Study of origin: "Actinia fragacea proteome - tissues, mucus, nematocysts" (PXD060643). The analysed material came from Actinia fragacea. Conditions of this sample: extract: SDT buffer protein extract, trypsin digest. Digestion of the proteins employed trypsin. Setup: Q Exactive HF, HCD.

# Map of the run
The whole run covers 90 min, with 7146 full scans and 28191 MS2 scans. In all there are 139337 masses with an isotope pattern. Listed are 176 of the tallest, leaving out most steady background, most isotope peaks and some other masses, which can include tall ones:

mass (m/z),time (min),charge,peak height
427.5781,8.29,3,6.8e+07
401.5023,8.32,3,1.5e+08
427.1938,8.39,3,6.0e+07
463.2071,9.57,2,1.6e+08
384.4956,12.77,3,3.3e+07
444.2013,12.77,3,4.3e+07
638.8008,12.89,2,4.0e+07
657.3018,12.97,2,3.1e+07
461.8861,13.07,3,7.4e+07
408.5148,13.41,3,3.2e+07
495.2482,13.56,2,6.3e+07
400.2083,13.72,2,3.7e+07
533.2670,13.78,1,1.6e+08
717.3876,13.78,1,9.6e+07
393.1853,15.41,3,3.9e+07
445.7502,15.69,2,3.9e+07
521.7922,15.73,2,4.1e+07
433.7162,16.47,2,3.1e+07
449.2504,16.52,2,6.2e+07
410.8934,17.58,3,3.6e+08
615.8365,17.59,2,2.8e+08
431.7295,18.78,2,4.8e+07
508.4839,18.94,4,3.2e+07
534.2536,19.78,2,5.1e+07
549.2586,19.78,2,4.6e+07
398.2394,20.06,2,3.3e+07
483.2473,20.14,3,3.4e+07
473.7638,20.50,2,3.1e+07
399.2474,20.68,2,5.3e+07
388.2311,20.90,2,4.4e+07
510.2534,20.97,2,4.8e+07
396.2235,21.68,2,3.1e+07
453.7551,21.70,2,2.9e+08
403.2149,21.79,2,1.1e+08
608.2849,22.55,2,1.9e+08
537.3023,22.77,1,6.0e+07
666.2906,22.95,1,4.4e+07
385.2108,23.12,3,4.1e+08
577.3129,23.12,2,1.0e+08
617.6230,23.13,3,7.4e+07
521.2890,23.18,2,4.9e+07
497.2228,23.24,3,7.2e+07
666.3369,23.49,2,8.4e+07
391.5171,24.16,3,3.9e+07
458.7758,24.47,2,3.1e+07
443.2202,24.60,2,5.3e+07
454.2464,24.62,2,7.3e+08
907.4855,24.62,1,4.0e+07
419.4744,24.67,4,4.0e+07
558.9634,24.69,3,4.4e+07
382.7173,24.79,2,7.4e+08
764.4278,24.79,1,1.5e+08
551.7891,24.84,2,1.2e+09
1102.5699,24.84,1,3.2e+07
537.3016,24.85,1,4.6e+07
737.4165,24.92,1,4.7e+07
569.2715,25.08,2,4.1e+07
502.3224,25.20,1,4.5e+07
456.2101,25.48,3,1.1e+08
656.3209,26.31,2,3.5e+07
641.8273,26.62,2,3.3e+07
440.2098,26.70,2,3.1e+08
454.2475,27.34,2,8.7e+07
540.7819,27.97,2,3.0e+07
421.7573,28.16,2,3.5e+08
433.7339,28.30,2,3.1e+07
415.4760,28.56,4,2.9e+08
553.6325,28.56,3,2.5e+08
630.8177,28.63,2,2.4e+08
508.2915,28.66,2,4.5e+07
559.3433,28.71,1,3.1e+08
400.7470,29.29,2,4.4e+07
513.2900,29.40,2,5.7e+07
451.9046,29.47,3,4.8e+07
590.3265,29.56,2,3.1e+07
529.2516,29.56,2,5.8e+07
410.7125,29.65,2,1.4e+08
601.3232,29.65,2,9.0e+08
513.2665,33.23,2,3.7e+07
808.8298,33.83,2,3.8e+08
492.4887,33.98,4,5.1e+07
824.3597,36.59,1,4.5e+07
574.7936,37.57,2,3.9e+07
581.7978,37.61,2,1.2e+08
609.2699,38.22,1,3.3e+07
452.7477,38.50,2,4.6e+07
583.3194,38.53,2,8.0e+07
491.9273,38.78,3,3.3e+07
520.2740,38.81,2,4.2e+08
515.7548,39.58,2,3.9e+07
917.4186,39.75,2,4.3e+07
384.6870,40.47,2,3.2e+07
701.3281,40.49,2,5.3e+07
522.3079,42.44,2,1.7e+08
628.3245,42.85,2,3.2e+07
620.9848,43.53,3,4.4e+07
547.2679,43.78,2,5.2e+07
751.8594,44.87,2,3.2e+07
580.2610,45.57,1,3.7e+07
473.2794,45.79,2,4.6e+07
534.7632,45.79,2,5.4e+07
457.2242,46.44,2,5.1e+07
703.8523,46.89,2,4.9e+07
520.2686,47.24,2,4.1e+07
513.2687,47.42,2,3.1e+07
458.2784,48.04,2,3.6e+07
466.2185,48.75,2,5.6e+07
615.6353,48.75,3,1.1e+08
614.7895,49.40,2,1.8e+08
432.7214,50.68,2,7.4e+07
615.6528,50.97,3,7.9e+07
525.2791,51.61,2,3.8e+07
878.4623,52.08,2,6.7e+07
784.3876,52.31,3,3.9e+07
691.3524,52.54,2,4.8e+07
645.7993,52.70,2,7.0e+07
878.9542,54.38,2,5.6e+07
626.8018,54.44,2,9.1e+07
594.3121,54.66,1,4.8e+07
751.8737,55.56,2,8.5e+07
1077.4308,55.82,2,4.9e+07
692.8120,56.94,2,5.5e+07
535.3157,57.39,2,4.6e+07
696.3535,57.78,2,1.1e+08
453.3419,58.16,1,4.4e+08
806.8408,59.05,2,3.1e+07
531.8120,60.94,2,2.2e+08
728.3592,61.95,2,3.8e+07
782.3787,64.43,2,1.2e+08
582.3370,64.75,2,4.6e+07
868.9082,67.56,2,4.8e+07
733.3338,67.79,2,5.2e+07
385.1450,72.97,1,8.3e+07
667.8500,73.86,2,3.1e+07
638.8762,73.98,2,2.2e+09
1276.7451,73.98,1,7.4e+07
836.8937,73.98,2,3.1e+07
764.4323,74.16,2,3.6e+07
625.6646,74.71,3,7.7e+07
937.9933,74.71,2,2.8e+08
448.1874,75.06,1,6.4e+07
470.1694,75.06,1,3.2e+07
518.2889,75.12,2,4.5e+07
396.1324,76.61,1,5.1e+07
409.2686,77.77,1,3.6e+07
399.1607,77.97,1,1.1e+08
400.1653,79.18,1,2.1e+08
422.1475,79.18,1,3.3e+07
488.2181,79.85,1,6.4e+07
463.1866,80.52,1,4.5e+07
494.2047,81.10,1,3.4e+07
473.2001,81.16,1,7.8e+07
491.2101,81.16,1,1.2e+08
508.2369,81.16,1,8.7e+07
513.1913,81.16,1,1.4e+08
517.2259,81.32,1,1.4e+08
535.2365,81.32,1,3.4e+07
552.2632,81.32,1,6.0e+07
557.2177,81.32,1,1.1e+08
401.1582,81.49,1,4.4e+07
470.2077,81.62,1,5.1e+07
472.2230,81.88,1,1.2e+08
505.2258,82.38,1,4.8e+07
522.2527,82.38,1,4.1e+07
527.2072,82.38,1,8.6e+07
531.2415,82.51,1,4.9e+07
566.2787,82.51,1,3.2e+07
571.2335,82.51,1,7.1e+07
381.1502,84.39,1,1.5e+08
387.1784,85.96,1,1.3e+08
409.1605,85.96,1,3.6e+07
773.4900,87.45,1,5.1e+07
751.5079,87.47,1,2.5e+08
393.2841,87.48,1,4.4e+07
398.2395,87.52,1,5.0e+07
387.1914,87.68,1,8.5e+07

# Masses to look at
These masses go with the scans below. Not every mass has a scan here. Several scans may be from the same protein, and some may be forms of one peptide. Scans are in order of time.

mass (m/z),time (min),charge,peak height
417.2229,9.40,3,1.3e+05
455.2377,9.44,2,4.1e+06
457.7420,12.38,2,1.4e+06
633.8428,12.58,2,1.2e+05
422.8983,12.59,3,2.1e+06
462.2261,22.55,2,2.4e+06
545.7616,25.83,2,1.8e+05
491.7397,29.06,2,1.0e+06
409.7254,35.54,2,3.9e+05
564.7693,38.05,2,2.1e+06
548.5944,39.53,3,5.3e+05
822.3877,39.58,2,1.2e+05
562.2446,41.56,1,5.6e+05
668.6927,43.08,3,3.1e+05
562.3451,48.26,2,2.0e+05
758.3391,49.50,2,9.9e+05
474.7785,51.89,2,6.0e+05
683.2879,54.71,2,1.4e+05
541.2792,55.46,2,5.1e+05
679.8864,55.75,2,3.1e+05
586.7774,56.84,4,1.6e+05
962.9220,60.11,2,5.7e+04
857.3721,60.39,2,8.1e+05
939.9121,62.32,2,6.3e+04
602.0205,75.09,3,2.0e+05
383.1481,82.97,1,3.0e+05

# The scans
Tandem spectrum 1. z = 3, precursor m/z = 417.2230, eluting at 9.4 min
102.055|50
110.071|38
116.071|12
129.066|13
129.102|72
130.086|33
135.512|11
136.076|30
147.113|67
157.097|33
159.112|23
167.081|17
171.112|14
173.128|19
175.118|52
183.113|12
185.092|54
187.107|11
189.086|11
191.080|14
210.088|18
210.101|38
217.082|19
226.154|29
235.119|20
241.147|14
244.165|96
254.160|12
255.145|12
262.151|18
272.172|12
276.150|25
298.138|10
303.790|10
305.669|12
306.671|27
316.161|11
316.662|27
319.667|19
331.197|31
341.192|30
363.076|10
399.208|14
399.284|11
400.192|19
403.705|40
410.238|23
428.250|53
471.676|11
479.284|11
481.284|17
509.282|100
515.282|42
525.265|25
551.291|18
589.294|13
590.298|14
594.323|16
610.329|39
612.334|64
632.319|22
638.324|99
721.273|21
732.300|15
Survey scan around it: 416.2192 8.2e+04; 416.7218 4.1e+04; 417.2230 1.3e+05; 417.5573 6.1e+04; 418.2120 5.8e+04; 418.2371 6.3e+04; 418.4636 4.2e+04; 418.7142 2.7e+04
Labelled peaks: b5 509.282; b6 638.324; y2 244.165; y1-H2O 129.102; y1 147.113; y6 612.334; b2 185.092; y4 428.250; immonium E 102.055; y5 515.282; a6 610.329; y1-NH3 130.086; a2 157.097; y3 331.197; b3 341.192; y2-H2O 226.154; y6^2+ 306.671; y4-H2O 410.238; b6^2+ 319.667; int(PRPAE) 551.291; a5 481.284; b2-H2O 167.081; y6-H2O 594.323; int(PR) 254.160; b5^2+ 255.145; int(PAE) 298.138
Call: SPRPAEPSPSPK [near certain, 99%]
From: Uncharacterized protein LOC116288480 isoform X1 (LOC116288480, A0A6P8H6L8, Actinia tenebrosa)

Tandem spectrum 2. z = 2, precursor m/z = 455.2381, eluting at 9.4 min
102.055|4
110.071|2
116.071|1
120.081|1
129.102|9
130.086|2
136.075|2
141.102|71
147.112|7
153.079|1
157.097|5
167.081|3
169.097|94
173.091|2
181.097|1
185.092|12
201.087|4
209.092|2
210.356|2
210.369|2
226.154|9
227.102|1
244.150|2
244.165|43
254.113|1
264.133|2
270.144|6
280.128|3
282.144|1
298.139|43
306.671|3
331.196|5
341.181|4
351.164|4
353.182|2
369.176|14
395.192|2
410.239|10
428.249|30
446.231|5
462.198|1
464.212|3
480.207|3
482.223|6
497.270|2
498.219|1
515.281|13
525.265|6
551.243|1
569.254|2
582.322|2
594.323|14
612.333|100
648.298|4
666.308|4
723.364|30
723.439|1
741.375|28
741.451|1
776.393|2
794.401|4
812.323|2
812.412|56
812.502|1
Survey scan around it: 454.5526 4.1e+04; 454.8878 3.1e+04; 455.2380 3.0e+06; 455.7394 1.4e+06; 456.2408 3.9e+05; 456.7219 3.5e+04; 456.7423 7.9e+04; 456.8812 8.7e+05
Against scan 1, this peptide measures about 340.19 Da lighter. Recurring here: scan 1's y1, y2, y3, y4, y5, y6 and y6^2+. Moved by the same mass: that scan's b5 to 169.097 (b2 here), b6 to 298.139 (b3 here).
Labelled peaks: y6 612.333; b2 169.097; a2 141.102; y8 812.412; y2 244.165; b3 298.139; y4 428.249; y7-H2O 723.364; y7 741.375; y6-H2O 594.323; int(PSPS) 369.176; y5 515.281; int(PS) 185.092; y4-H2O 410.239; y2-H2O 226.154; y1-H2O 129.102; y1 147.112; b5 482.223; a3 270.144; y3 331.196; int(PS-CO) 157.097; prec-H2O^2+ 446.231; b7 666.308; immonium E 102.055; y8-H2O 794.401; int(AE) 201.087; b7-H2O 648.298; b5-H2O 464.212; b3-H2O 280.128; y6^2+ 306.671; int(PS-H2O) 167.081; y5-H2O 497.270; int(PSP-H2O) 264.133; y1-NH3 130.086; int(AE-CO) 173.091; b4 395.192; int(EP-H2O) 209.092; int(PSP) 282.144; int(EP) 227.102
Call: PAEPSPSPK [near certain, 99%]
From: Uncharacterized protein LOC116288480 isoform X1 (LOC116288480, A0A6P8H6L8, Actinia tenebrosa)

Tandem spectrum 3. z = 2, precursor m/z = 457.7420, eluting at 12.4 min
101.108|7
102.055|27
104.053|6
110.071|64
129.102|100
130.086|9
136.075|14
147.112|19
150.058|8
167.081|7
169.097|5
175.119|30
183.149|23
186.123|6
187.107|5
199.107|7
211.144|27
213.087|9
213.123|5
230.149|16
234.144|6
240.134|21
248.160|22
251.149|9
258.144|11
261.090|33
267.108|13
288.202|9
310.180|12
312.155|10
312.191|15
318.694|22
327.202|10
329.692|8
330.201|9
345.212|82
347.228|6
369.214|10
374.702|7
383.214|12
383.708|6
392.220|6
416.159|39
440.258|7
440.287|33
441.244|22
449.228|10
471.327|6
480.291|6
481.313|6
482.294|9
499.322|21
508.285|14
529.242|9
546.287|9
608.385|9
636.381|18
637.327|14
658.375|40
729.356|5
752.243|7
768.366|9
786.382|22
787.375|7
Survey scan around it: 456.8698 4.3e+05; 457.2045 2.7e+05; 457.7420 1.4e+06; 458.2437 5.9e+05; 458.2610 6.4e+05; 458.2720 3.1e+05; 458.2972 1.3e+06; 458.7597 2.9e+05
Labelled peaks: immonium H 110.071; y3 416.159; y2-H2O 261.090; immonium E 102.055; y7 786.382; b6^2+ 318.694; int(GTV-H2O) 240.134; b5 499.322; b6 636.381; b6-NH3^2+ 310.180; b7^2+ 383.214; int(GTV) 258.144; prec-NH3^2+ 449.228; b4-NH3 369.214; b5-NH3 482.294; y7-H2O 768.366; y4 529.242; a6 608.385; y1 150.058; a1 101.108; b7-NH3^2+ 374.702; b5-H2O 481.313; immonium M 104.053; a5 471.327; b2 186.123; b2-NH3 169.097; y6 729.356
Call: KGTVIHEM [near certain, 99%]
From: Metalloendopeptidase (LOC116305783, A0A6P8J1E2, Actinia tenebrosa)

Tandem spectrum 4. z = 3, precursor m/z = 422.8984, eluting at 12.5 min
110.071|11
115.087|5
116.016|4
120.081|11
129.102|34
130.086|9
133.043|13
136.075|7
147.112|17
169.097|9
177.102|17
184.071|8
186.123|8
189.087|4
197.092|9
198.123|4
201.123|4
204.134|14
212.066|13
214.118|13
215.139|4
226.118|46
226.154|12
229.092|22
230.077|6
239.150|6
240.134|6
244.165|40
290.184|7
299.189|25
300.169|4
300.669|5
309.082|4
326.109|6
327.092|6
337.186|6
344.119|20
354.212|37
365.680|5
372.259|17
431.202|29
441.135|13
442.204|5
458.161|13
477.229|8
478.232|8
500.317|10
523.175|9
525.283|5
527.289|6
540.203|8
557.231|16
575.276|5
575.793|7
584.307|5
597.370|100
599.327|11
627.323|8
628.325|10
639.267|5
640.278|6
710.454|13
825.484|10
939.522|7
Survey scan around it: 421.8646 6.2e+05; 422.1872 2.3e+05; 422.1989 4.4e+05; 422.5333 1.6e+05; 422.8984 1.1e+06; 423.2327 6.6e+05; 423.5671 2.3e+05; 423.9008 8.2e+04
Labelled peaks: y5 597.370; int(PQ) 226.118; y2 244.165; int(PQK) 354.212; y1-H2O 129.102; y5^2+ 299.189; int(NN) 229.092; int(NND) 344.119; y1 147.112; y3 372.259; b5 557.231; y6 710.454; b2 214.118; int(NNND) 458.161; y2-H2O 226.154; y4 500.317; y7 825.484; y1-NH3 130.086; b2-NH3 197.092; b5-NH3 540.203; a2 186.123; y8 939.522; y10-NH3^2+ 575.793; y9^2+ 527.289; int(ND) 230.077; b4 442.204; y10^2+ 584.307; int(PQ-CO) 198.123; a3 300.169
Call: VNNNDLPQKPK [near certain, 99%]
From: Uncharacterized protein LOC116288480 isoform X1 (LOC116288480, A0A6P8H6L8, Actinia tenebrosa)

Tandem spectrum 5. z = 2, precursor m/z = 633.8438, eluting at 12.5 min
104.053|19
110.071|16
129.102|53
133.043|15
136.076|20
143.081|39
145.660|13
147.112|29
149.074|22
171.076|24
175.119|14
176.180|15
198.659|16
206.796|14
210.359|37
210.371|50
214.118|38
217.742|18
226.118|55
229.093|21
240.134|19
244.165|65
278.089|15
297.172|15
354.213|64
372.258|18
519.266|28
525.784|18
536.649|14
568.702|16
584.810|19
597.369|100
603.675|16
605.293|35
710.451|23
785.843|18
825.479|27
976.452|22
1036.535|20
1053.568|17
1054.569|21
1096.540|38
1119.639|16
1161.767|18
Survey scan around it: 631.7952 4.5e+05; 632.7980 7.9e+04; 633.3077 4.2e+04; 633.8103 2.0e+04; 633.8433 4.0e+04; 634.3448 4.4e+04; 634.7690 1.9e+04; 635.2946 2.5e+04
Same neutral mass as scan 4, in a different charge state and at about the same time. Recurring here: that scan's b2, y1, y2, y3, y5, y6 and y7.
Labelled peaks: y5 597.369; y2 244.165; int(PQK) 354.213; y1-H2O 129.102; b2 214.118; y1 147.112; y7 825.479; y6 710.451; y9 isotope 1054.569; y9-NH3 1036.535; y3 372.258; y9 1053.568
Call: VNNNDLPQKPK [near certain, 99%]
From: Uncharacterized protein LOC116288480 isoform X1 (LOC116288480, A0A6P8H6L8, Actinia tenebrosa)

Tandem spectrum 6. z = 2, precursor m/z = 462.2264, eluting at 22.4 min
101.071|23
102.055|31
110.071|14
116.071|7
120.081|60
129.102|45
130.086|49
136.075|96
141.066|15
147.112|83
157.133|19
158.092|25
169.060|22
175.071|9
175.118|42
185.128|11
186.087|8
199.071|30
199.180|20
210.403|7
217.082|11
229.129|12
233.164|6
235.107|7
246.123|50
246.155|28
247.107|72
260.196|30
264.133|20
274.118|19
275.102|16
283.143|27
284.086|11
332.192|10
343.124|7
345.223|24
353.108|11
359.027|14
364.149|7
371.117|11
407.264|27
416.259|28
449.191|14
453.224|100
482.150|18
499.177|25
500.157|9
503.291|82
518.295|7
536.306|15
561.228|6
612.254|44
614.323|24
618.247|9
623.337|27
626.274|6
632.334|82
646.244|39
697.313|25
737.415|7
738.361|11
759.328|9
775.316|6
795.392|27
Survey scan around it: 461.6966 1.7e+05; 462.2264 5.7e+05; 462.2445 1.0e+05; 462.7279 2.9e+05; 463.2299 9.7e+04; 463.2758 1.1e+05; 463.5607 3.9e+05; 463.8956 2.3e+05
Labelled peaks: prec-H2O^2+ 453.224; y1 147.112; immonium F 120.081; y1-NH3 130.086; y1-H2O 129.102; b6-H2O 646.244; immonium E 102.055; y2 260.196; y3 407.264; y5 623.337; y7 795.392; a2 158.092; b5-H2O 499.177; a1 101.071; b2-NH3 169.060; y4 536.306; y6 738.361; b3-NH3 284.086; b4-NH3 371.117; b5-NH3 500.157; b7-H2O 759.328; b2 186.087; y4-H2O 518.295; int(SEF) 364.149
Call: QGDSEFLK [near certain, 99%]
From: Uncharacterized protein LOC116288480 isoform X1 (LOC116288480, A0A6P8H6L8, Actinia tenebrosa)

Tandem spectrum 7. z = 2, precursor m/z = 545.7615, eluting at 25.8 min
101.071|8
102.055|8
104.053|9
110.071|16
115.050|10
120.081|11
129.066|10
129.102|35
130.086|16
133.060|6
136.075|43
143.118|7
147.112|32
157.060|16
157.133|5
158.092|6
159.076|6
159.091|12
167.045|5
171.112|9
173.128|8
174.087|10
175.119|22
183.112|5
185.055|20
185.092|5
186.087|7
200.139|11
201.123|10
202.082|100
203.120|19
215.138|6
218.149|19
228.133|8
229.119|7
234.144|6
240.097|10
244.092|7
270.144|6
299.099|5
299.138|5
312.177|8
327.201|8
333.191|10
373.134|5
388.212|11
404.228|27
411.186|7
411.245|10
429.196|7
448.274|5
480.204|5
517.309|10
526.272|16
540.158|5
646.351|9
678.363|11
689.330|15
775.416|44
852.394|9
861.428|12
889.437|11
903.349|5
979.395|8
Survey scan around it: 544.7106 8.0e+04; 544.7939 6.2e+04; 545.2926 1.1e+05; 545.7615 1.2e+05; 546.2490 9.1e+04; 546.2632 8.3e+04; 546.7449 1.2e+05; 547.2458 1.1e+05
Labelled peaks: b2 202.082; y1-H2O 129.102; y1 147.112; y3 404.228; b2-NH3 185.055; y2 218.149; y1-NH3 130.086; immonium W 159.091; y2-H2O 200.139; y7 889.437; a2 174.087; y2-NH3 201.123; y4 517.309; y5 646.351; immonium E 102.055; b3-NH3 299.099; int(NEE) 373.134
Call: SNNEEIWAK [near certain, 99%]
From: Alpha-galactosidase (LOC116299921, A0A6P8I8V6, Actinia tenebrosa)

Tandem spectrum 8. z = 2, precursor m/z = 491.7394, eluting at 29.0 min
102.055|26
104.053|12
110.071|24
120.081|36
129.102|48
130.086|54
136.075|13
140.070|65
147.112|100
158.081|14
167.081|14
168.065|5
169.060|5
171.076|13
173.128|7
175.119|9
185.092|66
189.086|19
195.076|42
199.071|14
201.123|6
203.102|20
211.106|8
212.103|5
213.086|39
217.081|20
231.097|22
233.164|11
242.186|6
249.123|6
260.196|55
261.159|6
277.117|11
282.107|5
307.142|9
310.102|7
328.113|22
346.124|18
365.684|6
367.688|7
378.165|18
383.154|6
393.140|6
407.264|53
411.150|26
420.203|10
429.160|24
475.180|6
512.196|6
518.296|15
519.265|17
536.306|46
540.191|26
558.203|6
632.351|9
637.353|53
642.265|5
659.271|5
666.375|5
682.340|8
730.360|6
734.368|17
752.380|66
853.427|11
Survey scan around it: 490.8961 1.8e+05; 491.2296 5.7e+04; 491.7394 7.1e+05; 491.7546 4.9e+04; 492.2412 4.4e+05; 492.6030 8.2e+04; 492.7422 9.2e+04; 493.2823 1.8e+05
Labelled peaks: y1 147.112; y6 752.380; y2 260.196; y1-NH3 130.086; y3 407.264; y5 637.353; y1-H2O 129.102; y4 536.306; b2-H2O 213.086; immonium F 120.081; a1 102.055; b4-H2O 429.160; b2 231.097; b3-H2O 328.113; a2 203.102; int(TD) 217.081; int(TD-CO) 189.086; b3 346.124; int(TEF) 378.165; y6-H2O 734.368; y4-H2O 518.296; int(TD-H2O) 199.071; y7 853.427; int(FL-CO) 233.164; int(EF) 277.117; y6-H2O^2+ 367.688; y2-H2O 242.186; b5-H2O 558.203; int(EF-CO) 249.123; int(FL) 261.159
Call: ETDTEFLK [near certain, 99%]
From: Uncharacterized protein LOC116288480 isoform X1 (LOC116288480, A0A6P8H6L8, Actinia tenebrosa)

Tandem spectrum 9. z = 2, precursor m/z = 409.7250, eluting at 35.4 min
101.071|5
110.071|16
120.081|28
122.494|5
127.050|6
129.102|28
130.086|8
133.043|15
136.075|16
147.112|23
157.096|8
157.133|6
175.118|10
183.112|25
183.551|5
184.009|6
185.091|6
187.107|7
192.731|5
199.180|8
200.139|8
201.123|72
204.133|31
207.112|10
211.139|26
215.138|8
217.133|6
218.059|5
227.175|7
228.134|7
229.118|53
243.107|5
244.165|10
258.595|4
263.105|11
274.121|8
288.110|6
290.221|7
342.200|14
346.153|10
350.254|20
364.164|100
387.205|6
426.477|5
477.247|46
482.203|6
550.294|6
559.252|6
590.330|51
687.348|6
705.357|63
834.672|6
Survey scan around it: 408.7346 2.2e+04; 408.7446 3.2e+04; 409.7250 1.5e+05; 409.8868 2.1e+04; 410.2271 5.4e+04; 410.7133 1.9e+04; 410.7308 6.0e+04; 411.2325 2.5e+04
Labelled peaks: y3 364.164; a2 201.123; y6 705.357; b2 229.118; y5 590.330; y4 477.247; y2 204.133; y1-H2O 129.102; y1 147.112; immonium C(cam) 133.043; b3 342.200; y3-H2O 346.153; int(LL-CO) 199.180; int(LC(cam)) 274.121; y1-NH3 130.086; y2-NH3 187.107; int(LL) 227.175; y6-H2O 687.348; int(LLC(cam)) 387.205; int(C(cam)G) 218.059
Call: LDLLC(cam)GK [near certain, 99%]
From: Multifunctional fusion protein (LOC116293545, A0A6P8HW32, Actinia tenebrosa)

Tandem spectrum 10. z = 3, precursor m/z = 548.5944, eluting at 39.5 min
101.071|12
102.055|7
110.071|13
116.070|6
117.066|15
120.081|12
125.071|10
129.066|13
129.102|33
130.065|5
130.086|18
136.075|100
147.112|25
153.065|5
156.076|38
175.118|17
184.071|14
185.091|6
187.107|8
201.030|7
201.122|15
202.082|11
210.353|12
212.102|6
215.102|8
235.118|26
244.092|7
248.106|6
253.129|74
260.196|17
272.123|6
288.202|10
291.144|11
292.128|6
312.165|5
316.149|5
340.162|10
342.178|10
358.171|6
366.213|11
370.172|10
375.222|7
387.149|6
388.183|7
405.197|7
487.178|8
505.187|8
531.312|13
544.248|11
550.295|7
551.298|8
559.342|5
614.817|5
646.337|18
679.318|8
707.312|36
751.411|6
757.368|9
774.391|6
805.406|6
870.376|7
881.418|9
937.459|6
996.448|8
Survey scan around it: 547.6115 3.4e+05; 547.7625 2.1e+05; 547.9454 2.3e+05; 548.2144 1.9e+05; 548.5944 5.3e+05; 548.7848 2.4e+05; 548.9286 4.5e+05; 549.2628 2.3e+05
Labelled peaks: immonium Y 136.075; b6 707.312; y1-H2O 129.102; y1 147.112; y1-NH3 130.086; y6 646.337; y2 260.196; y5 531.312; immonium Q 101.071; b5 544.248; b4-H2O 340.162; y7-NH3 757.368; a6 679.318; b7 870.376; y3 375.222; int(DGVD) 387.149; y8 937.459; int(DGV) 272.123; b4 358.171; y7 774.391
Call: KGGDWYYQDGVDIK [near certain, 99%]
From: Uncharacterized protein LOC116288480 isoform X1 (LOC116288480, A0A6P8H6L8, Actinia tenebrosa)

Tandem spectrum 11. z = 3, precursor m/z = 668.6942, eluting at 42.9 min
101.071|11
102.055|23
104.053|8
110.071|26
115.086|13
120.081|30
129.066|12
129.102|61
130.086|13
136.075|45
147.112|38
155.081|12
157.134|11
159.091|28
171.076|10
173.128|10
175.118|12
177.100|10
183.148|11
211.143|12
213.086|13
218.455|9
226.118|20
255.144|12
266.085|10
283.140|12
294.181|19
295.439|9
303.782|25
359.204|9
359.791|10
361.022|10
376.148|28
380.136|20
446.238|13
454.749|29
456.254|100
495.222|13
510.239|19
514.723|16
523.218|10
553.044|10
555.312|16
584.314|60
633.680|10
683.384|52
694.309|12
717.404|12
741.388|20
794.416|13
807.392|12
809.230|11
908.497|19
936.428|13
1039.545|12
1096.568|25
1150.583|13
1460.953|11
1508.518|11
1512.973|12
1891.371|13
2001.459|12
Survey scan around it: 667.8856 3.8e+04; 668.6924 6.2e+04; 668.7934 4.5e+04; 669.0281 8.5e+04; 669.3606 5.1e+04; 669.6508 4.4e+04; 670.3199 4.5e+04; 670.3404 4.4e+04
Labelled peaks: y4 456.254; y5 584.314; y6 683.384; y8^2+ 454.749; immonium W 159.091; b11 1096.568; immonium E 102.055; b6 741.388; int(AGP) 226.118; y8 908.497; b5 555.312; y8-NH3^2+ 446.238; y7-NH3 794.416; y12 1150.583; b10 1039.545; int(GPQ) 283.140; y1 175.118; y2-NH3 255.144; immonium Q 101.071; y3 359.204
Call: KSEPIWLGGAGPQVQPSPR [near certain, 99%]
From: Uncharacterized protein LOC116288480 isoform X1 (LOC116288480, A0A6P8H6L8, Actinia tenebrosa)

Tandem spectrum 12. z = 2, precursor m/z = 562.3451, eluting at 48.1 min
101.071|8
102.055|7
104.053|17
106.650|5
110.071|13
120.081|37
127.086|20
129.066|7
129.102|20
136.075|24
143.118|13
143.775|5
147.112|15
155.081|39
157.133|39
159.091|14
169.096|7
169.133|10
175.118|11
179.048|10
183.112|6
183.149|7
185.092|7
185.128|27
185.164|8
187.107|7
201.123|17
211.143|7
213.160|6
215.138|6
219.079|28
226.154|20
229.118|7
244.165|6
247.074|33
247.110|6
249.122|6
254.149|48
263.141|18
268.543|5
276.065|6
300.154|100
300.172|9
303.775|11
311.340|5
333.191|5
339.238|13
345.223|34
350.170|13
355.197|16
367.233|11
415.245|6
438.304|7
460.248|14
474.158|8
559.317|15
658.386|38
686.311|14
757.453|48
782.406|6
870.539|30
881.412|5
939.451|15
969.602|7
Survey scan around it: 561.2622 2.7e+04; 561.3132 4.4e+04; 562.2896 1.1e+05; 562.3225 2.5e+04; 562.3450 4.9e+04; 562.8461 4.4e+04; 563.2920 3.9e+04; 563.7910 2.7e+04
Labelled peaks: y7 757.453; b3 254.149; b2 155.081; y6 658.386; y3 345.223; y8 870.539; a3 226.154; a2 127.086; y5 559.317; y4 460.248; a4 339.238; y1 175.118; b4 367.233; y9 969.602
Call: GPVIVVVN(deam)GIR [near certain, 99%]
From: Plexin-A4-like (LOC116299887, A0A6P8IDP2, Actinia tenebrosa)

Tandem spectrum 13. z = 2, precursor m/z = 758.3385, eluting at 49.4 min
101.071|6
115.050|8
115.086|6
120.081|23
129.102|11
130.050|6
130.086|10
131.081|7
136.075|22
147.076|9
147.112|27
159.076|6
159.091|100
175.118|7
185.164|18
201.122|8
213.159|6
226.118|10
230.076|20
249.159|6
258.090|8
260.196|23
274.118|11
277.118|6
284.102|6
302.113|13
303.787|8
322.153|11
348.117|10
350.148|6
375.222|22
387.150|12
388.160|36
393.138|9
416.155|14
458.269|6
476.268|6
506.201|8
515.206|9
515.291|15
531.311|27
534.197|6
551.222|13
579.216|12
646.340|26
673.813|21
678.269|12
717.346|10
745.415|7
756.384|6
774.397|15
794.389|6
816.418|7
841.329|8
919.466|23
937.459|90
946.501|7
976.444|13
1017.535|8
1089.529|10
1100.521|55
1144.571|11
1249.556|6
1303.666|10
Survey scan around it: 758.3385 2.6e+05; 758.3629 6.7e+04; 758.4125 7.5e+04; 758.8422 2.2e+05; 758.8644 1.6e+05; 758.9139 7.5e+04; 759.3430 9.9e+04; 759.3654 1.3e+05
Relative to scan 10, this peptide measures about 128.10 Da lighter. Shared peaks include that scan's y1, y2, y3, y5, y6, y7 and y8. Moved by the same mass: scan 10's b4 to 230.076 (b3 here), b5 to 416.155 (b4 here), b6 to 579.216 (b5 here).
Labelled peaks: immonium W 159.091; y8 937.459; y9 1100.521; a4 388.160; y1 147.112; y5 531.311; y6 646.340; y2 260.196; y3 375.222; immonium Y 136.075; b3 230.076; y7 774.397; b4 416.155; a5 551.222; int(DW) 302.113; int(DGVD) 387.150; b5 579.216; int(WY-CO) 322.153; int(DW-CO) 274.118; y1-H2O 129.102; y1-NH3 130.086; b2 115.050; int(WY) 350.148; y7-H2O 756.384; immonium Q 101.071
Call: GGDWYYQDGVDIK [near certain, 99%]
From: Uncharacterized protein LOC116288480 isoform X1 (LOC116288480, A0A6P8H6L8, Actinia tenebrosa)

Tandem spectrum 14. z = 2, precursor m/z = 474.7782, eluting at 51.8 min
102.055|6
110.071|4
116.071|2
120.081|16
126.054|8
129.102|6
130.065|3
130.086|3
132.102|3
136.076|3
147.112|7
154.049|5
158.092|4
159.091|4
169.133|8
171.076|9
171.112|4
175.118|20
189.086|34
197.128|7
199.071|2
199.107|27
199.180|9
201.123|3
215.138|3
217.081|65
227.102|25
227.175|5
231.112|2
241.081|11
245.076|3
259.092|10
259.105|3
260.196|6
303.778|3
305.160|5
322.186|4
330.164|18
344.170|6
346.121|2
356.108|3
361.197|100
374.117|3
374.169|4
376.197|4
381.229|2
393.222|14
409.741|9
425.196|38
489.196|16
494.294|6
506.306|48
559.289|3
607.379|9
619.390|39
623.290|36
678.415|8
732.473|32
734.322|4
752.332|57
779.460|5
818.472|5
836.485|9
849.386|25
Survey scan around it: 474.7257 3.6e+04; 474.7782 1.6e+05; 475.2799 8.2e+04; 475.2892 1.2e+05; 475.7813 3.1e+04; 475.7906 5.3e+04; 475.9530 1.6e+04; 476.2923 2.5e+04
Labelled peaks: b2 217.081; y4 506.306; y5 619.390; a2 189.086; y6 732.473; y1 175.118; b3 330.164; immonium F 120.081; y3 393.222; immonium E 102.055; y2-NH3 305.160; y1-NH3 158.092; y2 322.186; y3-NH3 376.197; b2-H2O 199.071
Call: SELIIAFR [near certain, 99%]
From: Protein enabled homolog isoform X1 (LOC116299325, A0A6P8I757, Actinia tenebrosa)

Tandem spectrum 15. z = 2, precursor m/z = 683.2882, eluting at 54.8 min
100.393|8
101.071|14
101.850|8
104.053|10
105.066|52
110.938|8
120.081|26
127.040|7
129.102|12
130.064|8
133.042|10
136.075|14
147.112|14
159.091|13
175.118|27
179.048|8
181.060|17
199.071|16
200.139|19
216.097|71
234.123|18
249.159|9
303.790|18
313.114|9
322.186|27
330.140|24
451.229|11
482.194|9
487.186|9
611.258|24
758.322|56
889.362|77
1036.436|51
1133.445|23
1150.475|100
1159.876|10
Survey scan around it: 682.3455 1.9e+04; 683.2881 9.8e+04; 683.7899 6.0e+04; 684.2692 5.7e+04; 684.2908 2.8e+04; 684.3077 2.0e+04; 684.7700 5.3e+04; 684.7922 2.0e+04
Labelled peaks: y8 1150.475; y6 889.362; b2 216.097; y5 758.322; y7 1036.436; y2 322.186; y1 175.118; immonium F 120.081; y4 611.258; b3 330.140; y8-NH3 1133.445; b2-NH3 199.071; immonium Q 101.071; y3 451.229; immonium C(cam) 133.042; immonium M 104.053; b3-NH3 313.114
Call: SQNFMFC(cam)EFR [near certain, 99%]
From: N-acetylglucosamine-6-sulfatase-like (LOC116287356, A0A6P8H2R4, Actinia tenebrosa)

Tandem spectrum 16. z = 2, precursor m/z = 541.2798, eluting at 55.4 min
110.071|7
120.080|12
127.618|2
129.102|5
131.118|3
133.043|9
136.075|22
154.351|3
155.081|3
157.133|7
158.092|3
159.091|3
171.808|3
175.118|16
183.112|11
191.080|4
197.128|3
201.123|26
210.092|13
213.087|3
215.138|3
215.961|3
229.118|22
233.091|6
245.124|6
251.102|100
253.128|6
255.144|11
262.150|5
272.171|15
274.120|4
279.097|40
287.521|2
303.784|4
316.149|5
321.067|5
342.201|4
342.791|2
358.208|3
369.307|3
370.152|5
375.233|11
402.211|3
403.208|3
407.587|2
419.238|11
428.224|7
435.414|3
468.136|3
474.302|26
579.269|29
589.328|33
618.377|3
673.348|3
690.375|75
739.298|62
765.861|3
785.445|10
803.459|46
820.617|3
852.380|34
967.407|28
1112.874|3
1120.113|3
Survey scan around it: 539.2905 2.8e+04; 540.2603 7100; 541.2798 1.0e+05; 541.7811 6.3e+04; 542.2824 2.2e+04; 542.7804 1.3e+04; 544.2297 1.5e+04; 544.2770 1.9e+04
Labelled peaks: a2 251.102; y6 690.375; y7 803.459; b2 279.097; y5 589.328; int(IS) 201.123; y4 474.302; immonium Y 136.075; y1 175.118; int(IS-H2O) 183.112; y3 375.233; y7-H2O 785.445; y2-NH3 245.124; y2 262.150; int(TDV) 316.149; int(LT) 215.138; y6-NH3 673.348; y3-NH3 358.208; y1-NH3 158.092; int(LT-H2O) 197.128
Call: DYLTDVISR [near certain, 99%]
From: N-acetylglucosamine-6-sulfatase-like (LOC116287356, A0A6P8H2R4, Actinia tenebrosa)

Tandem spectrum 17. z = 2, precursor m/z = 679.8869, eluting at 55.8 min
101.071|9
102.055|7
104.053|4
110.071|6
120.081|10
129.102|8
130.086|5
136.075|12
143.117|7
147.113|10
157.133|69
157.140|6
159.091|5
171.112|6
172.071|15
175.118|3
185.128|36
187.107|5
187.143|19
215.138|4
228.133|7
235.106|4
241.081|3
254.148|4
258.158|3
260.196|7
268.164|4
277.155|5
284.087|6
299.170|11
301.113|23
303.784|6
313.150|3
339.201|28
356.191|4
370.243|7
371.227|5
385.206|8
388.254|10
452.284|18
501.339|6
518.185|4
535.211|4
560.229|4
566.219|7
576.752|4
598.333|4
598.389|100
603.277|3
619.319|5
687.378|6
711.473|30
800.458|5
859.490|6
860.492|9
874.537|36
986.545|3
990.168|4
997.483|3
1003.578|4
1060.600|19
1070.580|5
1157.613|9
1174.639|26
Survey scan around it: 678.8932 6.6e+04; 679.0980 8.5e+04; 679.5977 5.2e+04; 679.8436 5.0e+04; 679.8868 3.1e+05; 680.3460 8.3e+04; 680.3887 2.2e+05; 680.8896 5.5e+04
Labelled peaks: y5 598.389; a2 157.133; b2 185.128; y7 874.537; y6 711.473; int(PLQ) 339.201; y10 1174.639; int(NGE) 301.113; y9 1060.600; int(LPLQ) 452.284; int(NG) 172.071; immonium Y 136.075; b3 299.170; y3 388.254; y1 147.113; y10-NH3 1157.613; immonium Q 101.071; y1-H2O 129.102; y3-H2O 370.243; immonium E 102.055; y2 260.196; int(IN) 228.133; y4 501.339; y1-NH3 130.086; int(YL) 277.155; y3-NH3 371.227; b4 356.191; y8 1003.578; y8-NH3 986.545
Call: AINGEYLPLQLK [near certain, 99%]
From: von Willebrand factor D and EGF domain-containing protein-like (LOC116304055, A0A6P8IRQ8, Actinia tenebrosa)

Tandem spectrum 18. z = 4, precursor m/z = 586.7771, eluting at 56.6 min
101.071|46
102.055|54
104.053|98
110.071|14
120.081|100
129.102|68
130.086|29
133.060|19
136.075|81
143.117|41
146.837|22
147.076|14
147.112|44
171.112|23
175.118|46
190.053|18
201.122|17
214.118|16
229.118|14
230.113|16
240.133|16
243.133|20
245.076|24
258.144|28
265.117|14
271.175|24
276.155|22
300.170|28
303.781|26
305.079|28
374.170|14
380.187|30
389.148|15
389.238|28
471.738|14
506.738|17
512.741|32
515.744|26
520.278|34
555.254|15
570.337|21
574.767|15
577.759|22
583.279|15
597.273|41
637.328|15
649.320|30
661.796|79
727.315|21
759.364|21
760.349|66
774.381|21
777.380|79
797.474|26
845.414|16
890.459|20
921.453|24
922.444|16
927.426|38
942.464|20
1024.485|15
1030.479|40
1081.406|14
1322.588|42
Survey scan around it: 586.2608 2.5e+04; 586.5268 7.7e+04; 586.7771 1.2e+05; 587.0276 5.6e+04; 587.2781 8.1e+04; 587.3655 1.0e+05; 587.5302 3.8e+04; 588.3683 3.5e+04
Labelled peaks: no ion series assigned
Call: no peptide assigned

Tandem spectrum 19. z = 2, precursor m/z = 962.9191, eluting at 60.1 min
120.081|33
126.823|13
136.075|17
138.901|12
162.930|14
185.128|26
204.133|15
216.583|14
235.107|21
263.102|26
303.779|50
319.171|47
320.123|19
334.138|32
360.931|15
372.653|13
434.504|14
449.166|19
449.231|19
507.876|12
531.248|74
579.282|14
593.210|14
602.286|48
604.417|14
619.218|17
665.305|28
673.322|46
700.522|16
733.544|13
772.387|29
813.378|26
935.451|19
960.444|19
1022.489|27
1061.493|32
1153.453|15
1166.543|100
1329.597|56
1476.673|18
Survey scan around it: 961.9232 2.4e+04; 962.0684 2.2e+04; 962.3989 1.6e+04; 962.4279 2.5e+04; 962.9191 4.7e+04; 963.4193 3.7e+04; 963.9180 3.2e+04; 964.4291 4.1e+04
Labelled peaks: y12 1166.543; y5 531.248; y13 1329.597; y6 602.286; y3 319.171; y7 673.322; immonium F 120.081; int(FGE) 334.138; y8 772.387; y13^2+ 665.305; y10 1022.489; b2 263.102; a2 235.107; y9 935.451; b3 320.123; b4 449.166; y14 1476.673; immonium Y 136.075; b10 1153.453
Call: DFGEFYGSSYVAAPDGSR [near certain, 99%]
From: Beta-ureidopropionase (LOC116289666, A0A6P8HIQ9, Actinia tenebrosa)

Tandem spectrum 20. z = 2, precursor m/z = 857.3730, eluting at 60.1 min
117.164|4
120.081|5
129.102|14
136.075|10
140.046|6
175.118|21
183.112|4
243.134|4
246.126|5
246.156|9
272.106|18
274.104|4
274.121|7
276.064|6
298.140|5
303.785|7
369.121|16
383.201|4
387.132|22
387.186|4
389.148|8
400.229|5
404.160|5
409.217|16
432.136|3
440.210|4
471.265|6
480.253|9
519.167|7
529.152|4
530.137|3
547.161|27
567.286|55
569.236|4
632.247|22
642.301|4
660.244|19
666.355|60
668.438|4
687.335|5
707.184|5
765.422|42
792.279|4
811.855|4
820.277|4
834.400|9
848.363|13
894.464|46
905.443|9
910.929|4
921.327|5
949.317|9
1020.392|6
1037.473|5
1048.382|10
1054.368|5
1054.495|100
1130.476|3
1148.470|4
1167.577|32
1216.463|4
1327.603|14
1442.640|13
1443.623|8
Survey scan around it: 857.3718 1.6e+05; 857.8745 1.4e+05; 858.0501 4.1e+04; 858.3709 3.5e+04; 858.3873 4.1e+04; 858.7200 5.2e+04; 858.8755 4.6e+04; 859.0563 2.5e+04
Labelled peaks: no ion series assigned
Call: no reliable match

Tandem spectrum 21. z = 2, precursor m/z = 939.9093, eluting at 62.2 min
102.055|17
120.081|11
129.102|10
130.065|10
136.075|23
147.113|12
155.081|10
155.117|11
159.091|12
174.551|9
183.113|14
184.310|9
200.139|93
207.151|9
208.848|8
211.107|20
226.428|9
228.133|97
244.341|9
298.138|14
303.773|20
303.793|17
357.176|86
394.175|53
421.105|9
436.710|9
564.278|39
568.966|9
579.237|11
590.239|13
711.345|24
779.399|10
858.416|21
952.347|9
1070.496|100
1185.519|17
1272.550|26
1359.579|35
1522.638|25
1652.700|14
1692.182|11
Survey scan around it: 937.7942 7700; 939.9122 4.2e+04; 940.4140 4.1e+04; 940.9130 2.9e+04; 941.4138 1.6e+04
Labelled peaks: y9 1070.496; b2 228.133; a2 200.139; b3 357.176; y3 394.175; y5 564.278; y12 1359.579; y11 1272.550; y13 1522.638; y6 711.345; immonium Y 136.075; y7 858.416; b2-NH3 211.107; immonium E 102.055; y10 1185.519; b5-NH3 590.239; y1 147.113; immonium F 120.081; y1-H2O 129.102
Call: NLEYSSDPDFFGIC(cam)SK [near certain, 99%]
From: Zyxin (LOC116286839, A0A6P8H1K7, Actinia tenebrosa)

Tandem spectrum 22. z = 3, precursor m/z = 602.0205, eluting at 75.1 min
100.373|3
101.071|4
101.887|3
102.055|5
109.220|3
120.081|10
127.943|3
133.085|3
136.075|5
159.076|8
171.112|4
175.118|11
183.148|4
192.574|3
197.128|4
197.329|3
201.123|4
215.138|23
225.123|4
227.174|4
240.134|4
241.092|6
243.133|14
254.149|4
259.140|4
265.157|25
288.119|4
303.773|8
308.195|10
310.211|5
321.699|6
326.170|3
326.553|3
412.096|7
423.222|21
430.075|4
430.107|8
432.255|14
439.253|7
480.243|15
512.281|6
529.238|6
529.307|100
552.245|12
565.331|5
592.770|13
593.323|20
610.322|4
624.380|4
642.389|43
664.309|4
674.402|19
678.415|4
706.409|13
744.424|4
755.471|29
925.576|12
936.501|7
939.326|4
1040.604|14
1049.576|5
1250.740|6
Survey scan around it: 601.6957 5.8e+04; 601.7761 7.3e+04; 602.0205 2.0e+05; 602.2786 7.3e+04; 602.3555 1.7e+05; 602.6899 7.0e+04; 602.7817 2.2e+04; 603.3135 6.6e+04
Labelled peaks: y5 529.307; y6 642.389; y7 755.471; y5^2+ 265.157; a2 215.138; int(PPLN(deam)) 423.222; int(PPLN(deam)GL) 593.323; y13^2+ 674.402; int(PPLN(deam)G) 480.243; b2 243.133; y4 432.255; y10 1040.604; y9 925.576; y1 175.118; int(PPL) 308.195; b4-H2O 439.253; b9 936.501; y12 1250.740; y5-NH3 512.281; y6^2+ 321.699; b10 1049.576; a1 102.055; int(GL) 171.112; int(VT) 201.123; b2-H2O 225.123; int(PGV) 254.149; y6-H2O 624.380; int(LI) 227.174; y2-NH3 259.140; int(PLN(deam)) 326.170
Call: ELITPPLN(deam)GLILPGVTR [near certain, 99%]
From: Branched-chain-amino-acid aminotransferase (LOC116306378, A0A6P8J2J0, Actinia tenebrosa)

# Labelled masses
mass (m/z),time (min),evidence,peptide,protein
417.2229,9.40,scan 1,SPRPAEPSPSPK,Uncharacterized protein LOC116288480 isoform X1 (A0A6P8H6L8)
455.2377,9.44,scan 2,PAEPSPSPK,Uncharacterized protein LOC116288480 isoform X1 (A0A6P8H6L8)
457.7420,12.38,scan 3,KGTVIHEM,Metalloendopeptidase (A0A6P8J1E2)
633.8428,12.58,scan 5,VNNNDLPQKPK,Uncharacterized protein LOC116288480 isoform X1 (A0A6P8H6L8)
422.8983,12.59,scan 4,VNNNDLPQKPK,Uncharacterized protein LOC116288480 isoform X1 (A0A6P8H6L8)
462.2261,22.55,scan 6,QGDSEFLK,Uncharacterized protein LOC116288480 isoform X1 (A0A6P8H6L8)
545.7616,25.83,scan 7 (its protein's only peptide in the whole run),SNNEEIWAK,Alpha-galactosidase (A0A6P8I8V6) (rests on one peptide)
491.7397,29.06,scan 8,ETDTEFLK,Uncharacterized protein LOC116288480 isoform X1 (A0A6P8H6L8)
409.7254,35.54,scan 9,LDLLC(cam)GK,Multifunctional fusion protein (A0A6P8HW32)
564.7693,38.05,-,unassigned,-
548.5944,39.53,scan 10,KGGDWYYQDGVDIK,Uncharacterized protein LOC116288480 isoform X1 (A0A6P8H6L8)
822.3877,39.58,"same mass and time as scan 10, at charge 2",KGGDWYYQDGVDIK,Uncharacterized protein LOC116288480 isoform X1 (A0A6P8H6L8)
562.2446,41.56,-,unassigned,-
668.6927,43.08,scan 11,KSEPIWLGGAGPQVQPSPR,Uncharacterized protein LOC116288480 isoform X1 (A0A6P8H6L8)
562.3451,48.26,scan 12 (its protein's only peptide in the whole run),GPVIVVVN(deam)GIR,Plexin-A4-like (A0A6P8IDP2) (rests on one peptide)
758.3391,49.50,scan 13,GGDWYYQDGVDIK,Uncharacterized protein LOC116288480 isoform X1 (A0A6P8H6L8)
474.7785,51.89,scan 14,SELIIAFR,Protein enabled homolog isoform X1 (A0A6P8I757)
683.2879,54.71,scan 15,SQNFMFC(cam)EFR,N-acetylglucosamine-6-sulfatase-like (A0A6P8H2R4)
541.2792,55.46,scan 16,DYLTDVISR,N-acetylglucosamine-6-sulfatase-like (A0A6P8H2R4)
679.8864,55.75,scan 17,AINGEYLPLQLK,von Willebrand factor D and EGF domain-containing protein-like (A0A6P8IRQ8)
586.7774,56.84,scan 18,unassigned,-
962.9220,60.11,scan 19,DFGEFYGSSYVAAPDGSR,Beta-ureidopropionase (A0A6P8HIQ9)
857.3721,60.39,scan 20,unassigned,-
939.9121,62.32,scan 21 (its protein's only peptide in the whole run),NLEYSSDPDFFGIC(cam)SK,Zyxin (A0A6P8H1K7) (rests on one peptide)
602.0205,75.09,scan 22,ELITPPLN(deam)GLILPGVTR,Branched-chain-amino-acid aminotransferase (A0A6P8J2J0)
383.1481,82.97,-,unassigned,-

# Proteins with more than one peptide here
- Scans 1, 2, 4, 5, 6, 8, 10, 11 and 13: 8 peptides of Uncharacterized protein LOC116288480 isoform X1 (LOC116288480, A0A6P8H6L8, Actinia tenebrosa). These scans cover residues 70-81, 96-106, 111-118, 173-180, 208-221 and 332-350 of its 366 residues.
- Scans 15 and 16: 2 peptides of N-acetylglucosamine-6-sulfatase-like (LOC116287356, A0A6P8H2R4, Actinia tenebrosa). These scans cover residues 181-189 and 455-464 of its 522 residues.